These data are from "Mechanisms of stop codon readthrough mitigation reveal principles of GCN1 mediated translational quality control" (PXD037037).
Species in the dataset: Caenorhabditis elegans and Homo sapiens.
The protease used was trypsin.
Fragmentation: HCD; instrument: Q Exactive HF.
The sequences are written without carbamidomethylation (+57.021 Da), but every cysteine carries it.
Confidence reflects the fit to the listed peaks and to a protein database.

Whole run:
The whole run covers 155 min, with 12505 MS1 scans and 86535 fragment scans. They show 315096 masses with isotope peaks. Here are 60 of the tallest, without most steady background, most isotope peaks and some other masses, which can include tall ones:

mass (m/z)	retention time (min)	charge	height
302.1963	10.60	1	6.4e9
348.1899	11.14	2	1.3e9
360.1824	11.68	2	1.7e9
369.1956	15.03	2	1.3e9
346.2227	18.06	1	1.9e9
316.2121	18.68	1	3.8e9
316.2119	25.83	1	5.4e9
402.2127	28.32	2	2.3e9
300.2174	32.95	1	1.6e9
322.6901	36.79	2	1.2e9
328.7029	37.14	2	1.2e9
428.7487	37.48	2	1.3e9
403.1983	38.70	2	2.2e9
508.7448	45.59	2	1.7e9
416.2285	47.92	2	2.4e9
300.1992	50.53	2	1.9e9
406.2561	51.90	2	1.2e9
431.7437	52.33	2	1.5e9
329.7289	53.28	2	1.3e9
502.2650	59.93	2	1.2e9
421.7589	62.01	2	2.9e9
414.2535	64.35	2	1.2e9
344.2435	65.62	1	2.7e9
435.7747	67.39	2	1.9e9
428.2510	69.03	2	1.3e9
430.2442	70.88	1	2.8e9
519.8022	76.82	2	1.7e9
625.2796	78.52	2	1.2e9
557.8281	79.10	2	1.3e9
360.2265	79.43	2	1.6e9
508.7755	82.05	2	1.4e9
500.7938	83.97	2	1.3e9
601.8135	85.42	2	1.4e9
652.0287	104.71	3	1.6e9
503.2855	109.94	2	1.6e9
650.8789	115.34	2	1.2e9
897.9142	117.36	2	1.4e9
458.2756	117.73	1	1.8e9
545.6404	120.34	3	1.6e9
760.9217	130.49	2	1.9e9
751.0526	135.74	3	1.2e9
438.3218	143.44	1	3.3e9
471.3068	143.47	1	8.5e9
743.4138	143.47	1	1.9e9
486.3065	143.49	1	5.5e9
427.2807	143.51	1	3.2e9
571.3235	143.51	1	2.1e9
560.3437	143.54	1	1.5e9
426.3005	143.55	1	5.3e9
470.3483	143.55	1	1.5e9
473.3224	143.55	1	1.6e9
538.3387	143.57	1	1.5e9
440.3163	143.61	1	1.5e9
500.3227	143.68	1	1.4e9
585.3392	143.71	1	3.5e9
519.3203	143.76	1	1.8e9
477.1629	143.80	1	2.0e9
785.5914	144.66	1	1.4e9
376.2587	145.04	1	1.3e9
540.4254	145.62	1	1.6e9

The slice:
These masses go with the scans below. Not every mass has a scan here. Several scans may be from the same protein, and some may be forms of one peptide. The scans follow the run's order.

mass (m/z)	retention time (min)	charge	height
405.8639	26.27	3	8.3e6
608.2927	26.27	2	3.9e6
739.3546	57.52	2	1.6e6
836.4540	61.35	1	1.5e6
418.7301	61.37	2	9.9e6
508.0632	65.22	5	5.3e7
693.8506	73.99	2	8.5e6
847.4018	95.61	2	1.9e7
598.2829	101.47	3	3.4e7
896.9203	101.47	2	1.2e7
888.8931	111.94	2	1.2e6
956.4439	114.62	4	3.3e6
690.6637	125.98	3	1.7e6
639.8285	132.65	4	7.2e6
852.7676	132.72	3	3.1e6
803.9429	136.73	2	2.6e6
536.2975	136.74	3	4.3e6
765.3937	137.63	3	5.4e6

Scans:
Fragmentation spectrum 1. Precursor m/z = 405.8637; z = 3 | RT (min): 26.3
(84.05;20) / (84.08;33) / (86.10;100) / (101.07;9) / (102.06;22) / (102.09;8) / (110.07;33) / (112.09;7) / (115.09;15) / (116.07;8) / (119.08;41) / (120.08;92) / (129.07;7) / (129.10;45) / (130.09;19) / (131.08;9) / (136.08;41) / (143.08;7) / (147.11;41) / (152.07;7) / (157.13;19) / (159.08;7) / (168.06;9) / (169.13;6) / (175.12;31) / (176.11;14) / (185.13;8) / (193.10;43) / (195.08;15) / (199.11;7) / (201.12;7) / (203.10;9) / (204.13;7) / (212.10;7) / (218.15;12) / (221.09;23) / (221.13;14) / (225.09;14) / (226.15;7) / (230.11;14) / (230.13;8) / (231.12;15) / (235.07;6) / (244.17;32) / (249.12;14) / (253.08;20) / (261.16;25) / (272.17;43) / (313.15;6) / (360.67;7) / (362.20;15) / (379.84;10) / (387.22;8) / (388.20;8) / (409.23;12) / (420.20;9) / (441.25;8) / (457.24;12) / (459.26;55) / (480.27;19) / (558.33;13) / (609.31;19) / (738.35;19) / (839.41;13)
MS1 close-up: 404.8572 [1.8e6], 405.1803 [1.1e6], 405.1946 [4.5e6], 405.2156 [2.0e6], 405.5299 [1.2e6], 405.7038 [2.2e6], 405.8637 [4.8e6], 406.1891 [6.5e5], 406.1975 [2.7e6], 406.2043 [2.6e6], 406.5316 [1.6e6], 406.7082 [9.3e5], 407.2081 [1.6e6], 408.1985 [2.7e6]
Putative IDs: {"TQFTEEAHPR": "firm"}
Ion assignments: 84.05 is Imm-E-H2O, 101.07 is Imm-Q, 102.06 is Imm-E, 110.07 is Imm-H, 112.09 is Imm-R-NH3, 120.08 is Imm-F, 175.12 is y1, 212.10 is b2-H2O, 230.11 is b2, 272.17 is y2, 360.67 is y6-H2O++, 409.23 is y3, 420.20 is y7++, 480.27 is y4, 609.31 is y5, 738.35 is y6, 839.41 is y7

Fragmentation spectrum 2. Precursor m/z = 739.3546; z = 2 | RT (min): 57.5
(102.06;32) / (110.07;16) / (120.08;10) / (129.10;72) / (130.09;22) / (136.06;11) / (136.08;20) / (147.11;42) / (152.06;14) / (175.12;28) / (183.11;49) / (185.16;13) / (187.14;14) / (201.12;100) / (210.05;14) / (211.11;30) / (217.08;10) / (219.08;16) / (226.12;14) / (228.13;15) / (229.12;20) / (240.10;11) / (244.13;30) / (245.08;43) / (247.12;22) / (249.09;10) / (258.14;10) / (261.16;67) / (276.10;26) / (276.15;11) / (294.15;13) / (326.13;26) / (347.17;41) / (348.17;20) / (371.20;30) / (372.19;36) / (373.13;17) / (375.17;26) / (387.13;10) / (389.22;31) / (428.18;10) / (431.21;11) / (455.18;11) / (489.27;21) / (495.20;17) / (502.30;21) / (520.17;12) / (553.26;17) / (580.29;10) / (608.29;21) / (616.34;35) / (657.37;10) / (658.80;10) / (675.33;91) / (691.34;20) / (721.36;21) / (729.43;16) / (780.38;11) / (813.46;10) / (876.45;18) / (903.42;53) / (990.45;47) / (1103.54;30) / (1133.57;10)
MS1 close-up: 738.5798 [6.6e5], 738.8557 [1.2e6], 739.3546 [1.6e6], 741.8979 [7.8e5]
Putative IDs: {"MSGVISPDGSSSTPR": "good"}
Ion assignments: 175.12 is y1, 219.08 is b2, 276.10 is b3, 347.17 is a4, 375.17 is b4, 691.34 is y7, 903.42 is y9, 990.45 is y10, 1103.54 is y11
Further peaks fit a co-eluting peptide: EVDEQM[Oxidation]LNIQNK, 2+, precursor 738.85. Ions: 147.11 is y1, 229.12 is b2, 261.16 is y2, 389.22 is y3, 502.30 is y4, 616.34 is y5, 729.43 is y6, 1133.57 is y9

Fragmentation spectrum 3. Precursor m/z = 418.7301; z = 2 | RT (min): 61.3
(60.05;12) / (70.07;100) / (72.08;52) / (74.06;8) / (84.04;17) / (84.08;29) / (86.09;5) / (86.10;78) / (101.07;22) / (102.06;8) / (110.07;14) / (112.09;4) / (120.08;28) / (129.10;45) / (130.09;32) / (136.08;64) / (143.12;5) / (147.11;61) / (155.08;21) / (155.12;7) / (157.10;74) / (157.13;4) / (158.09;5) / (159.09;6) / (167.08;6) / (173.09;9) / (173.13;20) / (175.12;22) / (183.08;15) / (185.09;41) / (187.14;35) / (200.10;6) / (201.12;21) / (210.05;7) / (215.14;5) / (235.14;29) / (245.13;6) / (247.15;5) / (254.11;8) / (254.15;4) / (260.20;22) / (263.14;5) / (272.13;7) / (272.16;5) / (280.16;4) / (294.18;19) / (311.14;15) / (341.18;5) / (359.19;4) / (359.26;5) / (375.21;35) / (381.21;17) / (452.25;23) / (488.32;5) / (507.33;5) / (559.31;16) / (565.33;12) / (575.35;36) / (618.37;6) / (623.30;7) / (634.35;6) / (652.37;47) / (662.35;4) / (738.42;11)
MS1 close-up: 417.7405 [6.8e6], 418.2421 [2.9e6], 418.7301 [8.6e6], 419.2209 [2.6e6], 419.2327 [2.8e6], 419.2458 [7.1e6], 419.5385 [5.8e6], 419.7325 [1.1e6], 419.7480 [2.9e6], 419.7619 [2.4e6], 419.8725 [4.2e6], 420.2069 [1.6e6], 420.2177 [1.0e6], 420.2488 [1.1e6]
Putative IDs: {"SPSLASFK": "firm"}
Ion assignments: 60.05 is a1, 70.07 is Imm-P, 84.08 is Imm-K-NH3, 86.10 is Imm-L/I, 120.08 is Imm-F, 129.10 is y1-H2O, 130.09 is y1-NH3, 147.11 is y1, 157.10 is a2, 167.08 is b2-H2O, 173.13 is int(SL-CO), 185.09 is b2, 201.12 is int(SL), 254.11 is b3-H2O, 254.15 is int(SLA-H2O), 272.13 is b3, 272.16 is int(SLA), 294.18 is y2, 359.19 is int(SLAS), 375.21 is y7++, 381.21 is y3, 452.25 is y4, 565.33 is y5, 634.35 is y6-H2O, 652.37 is y6

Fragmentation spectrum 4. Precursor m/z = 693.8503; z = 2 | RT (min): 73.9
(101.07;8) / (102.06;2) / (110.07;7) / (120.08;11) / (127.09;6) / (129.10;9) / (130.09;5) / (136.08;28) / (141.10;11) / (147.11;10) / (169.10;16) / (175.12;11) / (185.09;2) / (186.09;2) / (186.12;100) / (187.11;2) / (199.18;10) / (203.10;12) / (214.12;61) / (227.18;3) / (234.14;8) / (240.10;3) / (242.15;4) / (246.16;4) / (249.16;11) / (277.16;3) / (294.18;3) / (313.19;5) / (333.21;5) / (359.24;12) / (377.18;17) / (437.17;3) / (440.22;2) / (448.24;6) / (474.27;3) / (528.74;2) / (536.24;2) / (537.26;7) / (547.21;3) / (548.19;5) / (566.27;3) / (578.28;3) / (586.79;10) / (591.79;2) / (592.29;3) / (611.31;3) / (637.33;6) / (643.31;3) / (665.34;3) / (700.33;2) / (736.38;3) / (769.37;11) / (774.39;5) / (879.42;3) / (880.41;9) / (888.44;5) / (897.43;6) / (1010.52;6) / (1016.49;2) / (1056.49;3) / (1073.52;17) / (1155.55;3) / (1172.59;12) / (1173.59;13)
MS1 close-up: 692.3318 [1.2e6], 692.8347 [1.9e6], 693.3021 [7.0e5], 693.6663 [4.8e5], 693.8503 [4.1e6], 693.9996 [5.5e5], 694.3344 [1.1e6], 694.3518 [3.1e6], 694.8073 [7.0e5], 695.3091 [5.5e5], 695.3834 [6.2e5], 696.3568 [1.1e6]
Putative IDs: {"NVYIQGTYDVSK": "firm"}
Ion assignments: 101.07 is Imm-Q, 129.10 is y1-H2O, 130.09 is y1-NH3, 136.08 is Imm-Y, 147.11 is y1, 169.10 is int(VS-H2O), 186.09 is int(QG), 186.12 is a2, 187.11 is int(VS), 214.12 is b2, 234.14 is y2, 242.15 is int(IQ), 249.16 is int(YI-CO), 277.16 is int(YI), 333.21 is y3, 377.18 is b3, 437.17 is int(GTYD), 440.22 is y8-H2O++, 448.24 is y4, 578.28 is y10-H2O++, 611.31 is y5, 769.37 is y7, 879.42 is y8-H2O, 880.41 is y8-NH3, 897.43 is y8, 1010.52 is y9, 1173.59 is y10

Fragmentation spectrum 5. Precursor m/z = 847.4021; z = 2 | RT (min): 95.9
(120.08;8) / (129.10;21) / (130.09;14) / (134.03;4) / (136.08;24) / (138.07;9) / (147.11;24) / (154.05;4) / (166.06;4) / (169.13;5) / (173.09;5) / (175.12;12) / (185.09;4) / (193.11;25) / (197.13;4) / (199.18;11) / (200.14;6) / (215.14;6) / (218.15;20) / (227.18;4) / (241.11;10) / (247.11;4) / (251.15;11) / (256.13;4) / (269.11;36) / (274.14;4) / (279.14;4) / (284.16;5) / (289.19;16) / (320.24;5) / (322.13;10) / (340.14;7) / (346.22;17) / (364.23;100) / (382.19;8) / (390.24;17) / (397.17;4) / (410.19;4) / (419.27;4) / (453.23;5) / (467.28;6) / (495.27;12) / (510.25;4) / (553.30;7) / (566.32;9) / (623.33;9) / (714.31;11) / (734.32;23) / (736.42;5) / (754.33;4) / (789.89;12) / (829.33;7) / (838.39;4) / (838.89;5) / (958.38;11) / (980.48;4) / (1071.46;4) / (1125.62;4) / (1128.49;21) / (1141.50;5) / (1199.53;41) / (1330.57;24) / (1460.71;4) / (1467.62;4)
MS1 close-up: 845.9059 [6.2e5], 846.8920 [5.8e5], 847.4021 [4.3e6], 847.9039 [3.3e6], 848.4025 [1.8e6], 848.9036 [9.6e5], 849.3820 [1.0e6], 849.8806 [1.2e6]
Putative IDs: {"DAARDEEIEFETLR": "tentative"}
Ion assignments: 120.08 is Imm-F, 175.12 is y1, 510.25 is y8-NH3++, 789.89 is y13++, 838.39 is precursor-H2O++, 838.89 is precursor-NH3++

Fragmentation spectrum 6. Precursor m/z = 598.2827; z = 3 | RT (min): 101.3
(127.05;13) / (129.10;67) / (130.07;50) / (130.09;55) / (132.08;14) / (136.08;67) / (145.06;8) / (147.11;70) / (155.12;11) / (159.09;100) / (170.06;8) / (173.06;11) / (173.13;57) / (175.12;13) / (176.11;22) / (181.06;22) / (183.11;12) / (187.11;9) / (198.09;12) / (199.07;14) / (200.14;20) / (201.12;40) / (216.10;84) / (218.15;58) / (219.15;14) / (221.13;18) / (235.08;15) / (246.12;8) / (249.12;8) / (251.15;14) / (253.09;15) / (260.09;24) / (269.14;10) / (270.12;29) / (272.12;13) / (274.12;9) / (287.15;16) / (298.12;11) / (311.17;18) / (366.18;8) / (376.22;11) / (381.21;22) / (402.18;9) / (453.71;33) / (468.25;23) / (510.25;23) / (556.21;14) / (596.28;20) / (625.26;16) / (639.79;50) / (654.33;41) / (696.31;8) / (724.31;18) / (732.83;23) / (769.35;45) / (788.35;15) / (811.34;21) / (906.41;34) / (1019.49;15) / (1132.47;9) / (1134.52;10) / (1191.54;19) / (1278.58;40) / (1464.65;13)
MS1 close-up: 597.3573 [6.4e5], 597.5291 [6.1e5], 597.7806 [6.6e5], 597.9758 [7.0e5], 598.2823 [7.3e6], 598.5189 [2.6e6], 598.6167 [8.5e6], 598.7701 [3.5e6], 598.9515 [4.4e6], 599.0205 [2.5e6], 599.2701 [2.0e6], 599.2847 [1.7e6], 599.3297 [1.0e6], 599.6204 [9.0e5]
Putative IDs: {"ISQWSGDLHDWSYAK": "firm"}
Ion assignments: 127.05 is int(SG-H2O), 129.10 is y1-H2O, 130.09 is y1-NH3, 136.08 is Imm-Y, 145.06 is int(SG), 147.11 is y1, 159.09 is Imm-W, 173.06 is int(GD), 173.13 is a2, 183.11 is b2-H2O, 198.09 is int(SQ-H2O), 200.14 is y2-H2O, 201.12 is b2, 216.10 is int(SQ), 218.15 is y2, 246.12 is int(WS-CO), 251.15 is int(LH), 253.09 is int(HD), 260.09 is int(SGD), 274.12 is int(WS), 311.17 is b3-H2O, 366.18 is int(DLH), 381.21 is y3, 402.18 is int(SQW), 453.71 is y7++, 468.25 is y4, 510.25 is y8++, 596.28 is y10++, 639.79 is y11++, 654.33 is y5, 724.31 is y12-NH3++, 732.83 is y12++, 769.35 is y6, 788.35 is b13++, 906.41 is y7, 1019.49 is y8, 1134.52 is y9, 1191.54 is y10, 1278.58 is y11, 1464.65 is y12

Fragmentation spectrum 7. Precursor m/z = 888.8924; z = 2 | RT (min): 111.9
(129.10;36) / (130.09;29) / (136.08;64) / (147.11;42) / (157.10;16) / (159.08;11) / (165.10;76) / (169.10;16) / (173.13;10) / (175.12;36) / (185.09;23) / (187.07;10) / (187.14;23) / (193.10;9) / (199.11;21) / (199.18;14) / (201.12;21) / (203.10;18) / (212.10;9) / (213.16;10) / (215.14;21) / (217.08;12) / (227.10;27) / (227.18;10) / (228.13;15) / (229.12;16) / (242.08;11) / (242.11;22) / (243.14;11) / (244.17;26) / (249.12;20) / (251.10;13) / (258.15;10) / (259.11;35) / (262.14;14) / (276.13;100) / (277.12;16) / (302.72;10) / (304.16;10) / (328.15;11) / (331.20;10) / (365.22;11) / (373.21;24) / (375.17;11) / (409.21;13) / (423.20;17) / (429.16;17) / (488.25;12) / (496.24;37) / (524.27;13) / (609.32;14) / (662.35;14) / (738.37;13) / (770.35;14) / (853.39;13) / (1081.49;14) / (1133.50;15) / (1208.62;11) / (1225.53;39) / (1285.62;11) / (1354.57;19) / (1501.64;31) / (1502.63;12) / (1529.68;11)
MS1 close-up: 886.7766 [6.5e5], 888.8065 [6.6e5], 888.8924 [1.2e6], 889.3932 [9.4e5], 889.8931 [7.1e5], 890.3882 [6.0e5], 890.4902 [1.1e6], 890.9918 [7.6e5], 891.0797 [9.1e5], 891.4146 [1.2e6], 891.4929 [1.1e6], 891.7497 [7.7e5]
Putative IDs: {"FQFEGSNNDELSFDK": "firm"}
Ion assignments: 129.10 is y1-H2O, 130.09 is y1-NH3, 147.11 is y1, 259.11 is b2-NH3, 262.14 is y2, 276.13 is b2, 409.21 is y3, 423.20 is b3, 496.24 is y4, 609.32 is y5, 738.37 is y6, 853.39 is y7, 1081.49 is y9, 1225.53 is y11, 1354.57 is y12, 1501.64 is y13

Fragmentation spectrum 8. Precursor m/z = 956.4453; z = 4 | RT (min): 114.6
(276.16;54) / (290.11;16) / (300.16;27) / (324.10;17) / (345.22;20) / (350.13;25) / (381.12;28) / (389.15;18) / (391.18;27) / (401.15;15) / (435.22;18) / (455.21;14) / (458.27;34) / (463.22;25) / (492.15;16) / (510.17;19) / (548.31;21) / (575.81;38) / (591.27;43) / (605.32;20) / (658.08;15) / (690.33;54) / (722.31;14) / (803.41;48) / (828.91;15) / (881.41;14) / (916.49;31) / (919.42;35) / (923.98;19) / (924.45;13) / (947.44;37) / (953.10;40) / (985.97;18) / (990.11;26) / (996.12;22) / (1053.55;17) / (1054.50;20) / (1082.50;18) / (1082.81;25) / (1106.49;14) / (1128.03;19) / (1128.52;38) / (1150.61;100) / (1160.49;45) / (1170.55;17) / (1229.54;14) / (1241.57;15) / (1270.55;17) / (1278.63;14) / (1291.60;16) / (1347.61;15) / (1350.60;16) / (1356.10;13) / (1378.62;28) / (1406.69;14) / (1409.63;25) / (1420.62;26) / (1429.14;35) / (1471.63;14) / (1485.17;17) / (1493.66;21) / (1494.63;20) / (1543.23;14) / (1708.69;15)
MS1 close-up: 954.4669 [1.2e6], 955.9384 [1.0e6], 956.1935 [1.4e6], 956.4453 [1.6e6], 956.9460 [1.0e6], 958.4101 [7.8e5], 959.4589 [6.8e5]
Putative IDs: {"ILEGYCVETGGGQSDFHANESYQQPHLIVAEDEK picked at isotope +2": "firm"}
Ion assignments: 276.16 is y2, 300.16 is int(LEG), 324.10 is int(YC), 350.13 is int(EGY), 381.12 is int(GYC), 389.15 is int(CVE), 391.18 is y3, 463.22 is int(LEGY), 510.17 is int(EGYC), 575.81 is y10++, 591.27 is y5, 690.33 is y6, 803.41 is y7, 828.91 is y14++, 881.41 is y23+++, 916.49 is y8, 919.42 is y25+++, 953.10 is y26+++, 985.97 is y17++, 996.12 is y27+++, 1053.55 is y9, 1054.50 is y18++, 1082.50 is y29+++, 1128.03 is y19++, 1150.61 is y10, 1347.61 is b13-NH3, 1378.62 is y25++, 1420.62 is y26-NH3++, 1429.14 is y26++, 1485.17 is y27-NH3++, 1493.66 is y27++, 1543.23 is y28++

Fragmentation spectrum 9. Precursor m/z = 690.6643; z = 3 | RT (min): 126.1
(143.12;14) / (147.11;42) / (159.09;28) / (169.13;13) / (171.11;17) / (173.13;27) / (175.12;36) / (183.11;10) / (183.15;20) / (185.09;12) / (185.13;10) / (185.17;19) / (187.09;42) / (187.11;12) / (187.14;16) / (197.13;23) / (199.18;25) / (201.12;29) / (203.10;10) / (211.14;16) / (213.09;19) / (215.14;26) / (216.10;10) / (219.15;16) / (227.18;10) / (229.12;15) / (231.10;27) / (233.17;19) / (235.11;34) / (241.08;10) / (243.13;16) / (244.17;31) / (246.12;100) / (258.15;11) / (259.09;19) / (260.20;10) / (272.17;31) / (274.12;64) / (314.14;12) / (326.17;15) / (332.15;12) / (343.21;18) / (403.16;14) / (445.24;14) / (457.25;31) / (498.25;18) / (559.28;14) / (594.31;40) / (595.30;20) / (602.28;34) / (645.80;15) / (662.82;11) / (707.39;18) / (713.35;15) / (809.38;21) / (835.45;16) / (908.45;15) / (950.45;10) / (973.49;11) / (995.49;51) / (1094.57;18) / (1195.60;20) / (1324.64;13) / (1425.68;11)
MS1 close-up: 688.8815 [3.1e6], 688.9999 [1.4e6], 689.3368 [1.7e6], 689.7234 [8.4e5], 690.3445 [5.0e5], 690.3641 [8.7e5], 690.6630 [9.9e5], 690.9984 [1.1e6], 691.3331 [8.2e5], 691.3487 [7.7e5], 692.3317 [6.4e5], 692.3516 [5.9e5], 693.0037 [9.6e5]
Putative IDs: {"SWEELTETVCQLHNAPR": "firm"}
Ion assignments: 159.09 is Imm-W, 173.13 is int(TV-CO), 175.12 is y1, 183.11 is int(TV-H2O), 187.14 is int(LT-CO), 197.13 is int(LT-H2O), 201.12 is int(TV), 203.10 is int(TE-CO), 213.09 is int(TE-H2O), 215.14 is int(LT), 231.10 is int(TE), 241.08 is int(EE-H2O), 243.13 is int(EL), 246.12 is a2, 259.09 is int(EE), 272.17 is y2, 274.12 is b2, 314.14 is int(TET-H2O), 332.15 is int(TET), 343.21 is y3, 403.16 is b3, 457.25 is y4, 498.25 is y8++, 594.31 is y5, 662.82 is y11++, 707.39 is y6, 713.35 is y12++, 835.45 is y7, 995.49 is y8, 1094.57 is y9, 1195.60 is y10, 1324.64 is y11, 1425.68 is y12

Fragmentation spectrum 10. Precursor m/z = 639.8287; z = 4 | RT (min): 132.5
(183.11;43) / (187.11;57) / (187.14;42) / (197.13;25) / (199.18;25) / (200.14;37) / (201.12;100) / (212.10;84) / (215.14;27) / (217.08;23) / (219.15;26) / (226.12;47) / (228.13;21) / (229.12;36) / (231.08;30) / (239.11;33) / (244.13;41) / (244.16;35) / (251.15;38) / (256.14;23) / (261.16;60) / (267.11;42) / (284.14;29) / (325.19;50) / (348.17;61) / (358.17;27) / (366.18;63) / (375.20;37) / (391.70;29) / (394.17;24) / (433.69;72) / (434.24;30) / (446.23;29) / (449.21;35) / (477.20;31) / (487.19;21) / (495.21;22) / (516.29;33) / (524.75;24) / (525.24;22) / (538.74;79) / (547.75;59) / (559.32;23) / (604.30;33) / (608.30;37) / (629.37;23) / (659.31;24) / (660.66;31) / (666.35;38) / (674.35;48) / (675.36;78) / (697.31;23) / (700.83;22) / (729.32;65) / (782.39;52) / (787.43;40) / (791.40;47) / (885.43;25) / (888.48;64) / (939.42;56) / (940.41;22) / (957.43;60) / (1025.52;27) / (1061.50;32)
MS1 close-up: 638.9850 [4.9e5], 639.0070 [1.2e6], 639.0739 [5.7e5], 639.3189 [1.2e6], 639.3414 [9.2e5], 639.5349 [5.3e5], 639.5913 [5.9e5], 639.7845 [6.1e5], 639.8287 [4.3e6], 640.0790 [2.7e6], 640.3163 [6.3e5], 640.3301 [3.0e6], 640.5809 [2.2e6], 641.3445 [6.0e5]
Putative IDs: {"EVHELSFDHLPNLHTLDLANNK": "firm"}
Ion assignments: 187.14 is int(TL-CO), 197.13 is int(TL-H2O), 200.14 is int(NL-CO), 201.12 is a2, 212.10 is int(PN), 215.14 is int(TL), 228.13 is int(NL), 229.12 is b2, 239.11 is int(HT), 244.13 is y2-NH3, 251.15 is int(HL), 261.16 is y2, 267.11 is int(HE), 325.19 is int(LPN), 348.17 is b6++, 358.17 is y3-NH3, 366.18 is b3, 375.20 is y3, 446.23 is y4, 477.20 is b4-H2O, 495.21 is b4, 538.74 is b9-H2O++, 547.75 is b9++, 559.32 is y5, 604.30 is b10++, 608.30 is b5, 666.35 is y12-H2O++, 674.35 is y6, 675.36 is y12++, 700.83 is b12-H2O++, 787.43 is y7, 885.43 is b15++, 888.48 is y8, 939.42 is b8-H2O, 957.43 is b8, 1025.52 is y9

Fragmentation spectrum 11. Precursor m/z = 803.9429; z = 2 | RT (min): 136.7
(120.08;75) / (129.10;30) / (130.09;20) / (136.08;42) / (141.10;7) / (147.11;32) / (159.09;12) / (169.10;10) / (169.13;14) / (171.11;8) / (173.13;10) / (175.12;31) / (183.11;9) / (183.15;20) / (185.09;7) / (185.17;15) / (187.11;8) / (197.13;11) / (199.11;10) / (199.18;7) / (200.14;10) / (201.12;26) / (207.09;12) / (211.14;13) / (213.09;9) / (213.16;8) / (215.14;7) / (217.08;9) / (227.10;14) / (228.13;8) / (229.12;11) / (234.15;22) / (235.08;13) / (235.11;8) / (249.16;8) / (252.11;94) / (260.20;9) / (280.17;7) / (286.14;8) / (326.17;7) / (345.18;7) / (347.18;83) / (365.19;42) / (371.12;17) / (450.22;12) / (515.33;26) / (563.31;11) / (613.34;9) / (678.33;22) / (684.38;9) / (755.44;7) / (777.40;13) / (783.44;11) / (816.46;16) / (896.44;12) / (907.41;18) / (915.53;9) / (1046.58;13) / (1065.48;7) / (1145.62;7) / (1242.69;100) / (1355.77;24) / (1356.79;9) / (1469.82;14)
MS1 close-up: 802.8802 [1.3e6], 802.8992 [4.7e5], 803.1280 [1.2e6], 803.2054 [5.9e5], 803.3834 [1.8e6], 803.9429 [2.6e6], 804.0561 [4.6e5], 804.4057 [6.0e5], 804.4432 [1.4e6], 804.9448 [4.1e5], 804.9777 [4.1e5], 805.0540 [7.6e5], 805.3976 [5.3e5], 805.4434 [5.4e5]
Putative IDs: {"HNLPVMVSVDLLNR": "firm"}
Ion assignments: 169.10 is int(VS-H2O), 169.13 is int(PV-CO), 175.12 is y1, 183.15 is int(LP-CO), 187.11 is int(VS), 197.13 is int(PV), 200.14 is int(NL-CO), 201.12 is int(DL-CO), 211.14 is int(LP), 228.13 is int(NL), 229.12 is int(DL), 235.08 is b2-NH3, 252.11 is b2, 347.18 is b3-H2O, 365.19 is b3, 515.33 is y4, 613.34 is y5-NH3, 816.46 is y7, 915.53 is y8, 1046.58 is y9, 1145.62 is y10, 1242.69 is y11, 1355.77 is y12, 1469.82 is y13

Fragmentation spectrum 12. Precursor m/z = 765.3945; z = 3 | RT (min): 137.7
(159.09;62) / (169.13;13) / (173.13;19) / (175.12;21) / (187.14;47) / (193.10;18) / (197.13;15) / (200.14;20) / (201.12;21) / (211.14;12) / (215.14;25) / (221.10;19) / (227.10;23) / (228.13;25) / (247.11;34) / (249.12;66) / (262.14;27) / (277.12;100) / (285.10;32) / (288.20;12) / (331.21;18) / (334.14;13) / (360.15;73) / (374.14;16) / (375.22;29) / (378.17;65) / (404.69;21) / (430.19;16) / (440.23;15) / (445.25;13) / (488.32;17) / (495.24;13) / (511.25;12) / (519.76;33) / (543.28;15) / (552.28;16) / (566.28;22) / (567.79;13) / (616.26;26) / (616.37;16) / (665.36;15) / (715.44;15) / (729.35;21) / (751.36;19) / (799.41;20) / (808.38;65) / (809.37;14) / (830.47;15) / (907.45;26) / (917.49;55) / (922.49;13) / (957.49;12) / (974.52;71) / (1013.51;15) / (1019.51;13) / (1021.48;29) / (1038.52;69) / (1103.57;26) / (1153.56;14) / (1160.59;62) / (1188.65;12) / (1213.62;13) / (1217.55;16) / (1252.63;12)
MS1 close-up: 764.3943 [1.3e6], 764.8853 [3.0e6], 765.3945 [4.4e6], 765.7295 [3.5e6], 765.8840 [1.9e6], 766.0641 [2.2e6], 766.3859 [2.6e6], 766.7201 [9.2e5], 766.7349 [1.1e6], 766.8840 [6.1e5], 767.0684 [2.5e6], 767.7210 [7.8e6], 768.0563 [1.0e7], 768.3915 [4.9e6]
Putative IDs: {"M[Oxidation]HPLAGQGVNLGWSDVQILDK": "firm"}
Ion assignments: 159.09 is Imm-W, 221.10 is b2-CH4SO, 262.14 is y2, 285.10 is b2, 375.22 is y3, 404.69 is b8++, 430.19 is int(SDVQ), 488.32 is y4, 495.24 is b4, 511.25 is b10++, 543.28 is y9-H2O++, 552.28 is y9++, 566.28 is b5, 567.79 is b11++, 616.37 is y5, 715.44 is y6, 751.36 is b7, 808.38 is b8, 830.47 is y7, 907.45 is b9, 917.49 is y8, 957.49 is b10-CH4SO, 1021.48 is b10, 1103.57 is y9, 1160.59 is y10

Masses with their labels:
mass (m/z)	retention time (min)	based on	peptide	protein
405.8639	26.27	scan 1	TQFTEEAHPR	rpac-40
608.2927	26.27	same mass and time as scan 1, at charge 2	TQFTEEAHPR	rpac-40
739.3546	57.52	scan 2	MSGVISPDGSSSTPR	pix-1
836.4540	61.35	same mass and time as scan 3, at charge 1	SPSLASFK	coq-6
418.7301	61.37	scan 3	SPSLASFK	coq-6
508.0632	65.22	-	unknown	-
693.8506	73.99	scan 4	NVYIQGTYDVSK	C01B10.11
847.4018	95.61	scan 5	DAARDEEIEFETLR (uncertain)	pix-1, if the peptide is right
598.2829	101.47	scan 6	ISQWSGDLHDWSYAK	Uncharacterized protein (O02155)
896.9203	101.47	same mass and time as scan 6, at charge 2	ISQWSGDLHDWSYAK	Uncharacterized protein (O02155)
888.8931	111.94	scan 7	FQFEGSNNDELSFDK	pix-1
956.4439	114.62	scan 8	ILEGYCVETGGGQSDFHANESYQQPHLIVAEDEK picked at isotope +2	pix-1
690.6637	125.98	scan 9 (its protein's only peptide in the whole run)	SWEELTETVCQLHNAPR	fnip-2 (rests on one peptide)
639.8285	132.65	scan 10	EVHELSFDHLPNLHTLDLANNK	sym-1
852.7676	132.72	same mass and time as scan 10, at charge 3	EVHELSFDHLPNLHTLDLANNK	sym-1
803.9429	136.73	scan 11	HNLPVMVSVDLLNR	coq-6
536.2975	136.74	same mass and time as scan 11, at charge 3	HNLPVMVSVDLLNR	coq-6
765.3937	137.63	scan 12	M[Oxidation]HPLAGQGVNLGWSDVQILDK	coq-6

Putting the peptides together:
- Scans 2, 7 and 8: 3 peptides of SH3 domain-containing protein (pix-1, Q21430). These scans cover residues 15-29, 531-564 and 624-638 of its 646 residues. Scan 5 may belong here too.
- Scans 3, 11 and 12: 3 peptides of Ubiquinone biosynthesis monooxygenase COQ6, mitochondrial (coq-6, O01884). These scans cover residues 55-62, 352-372 and 400-413 of its 451 residues.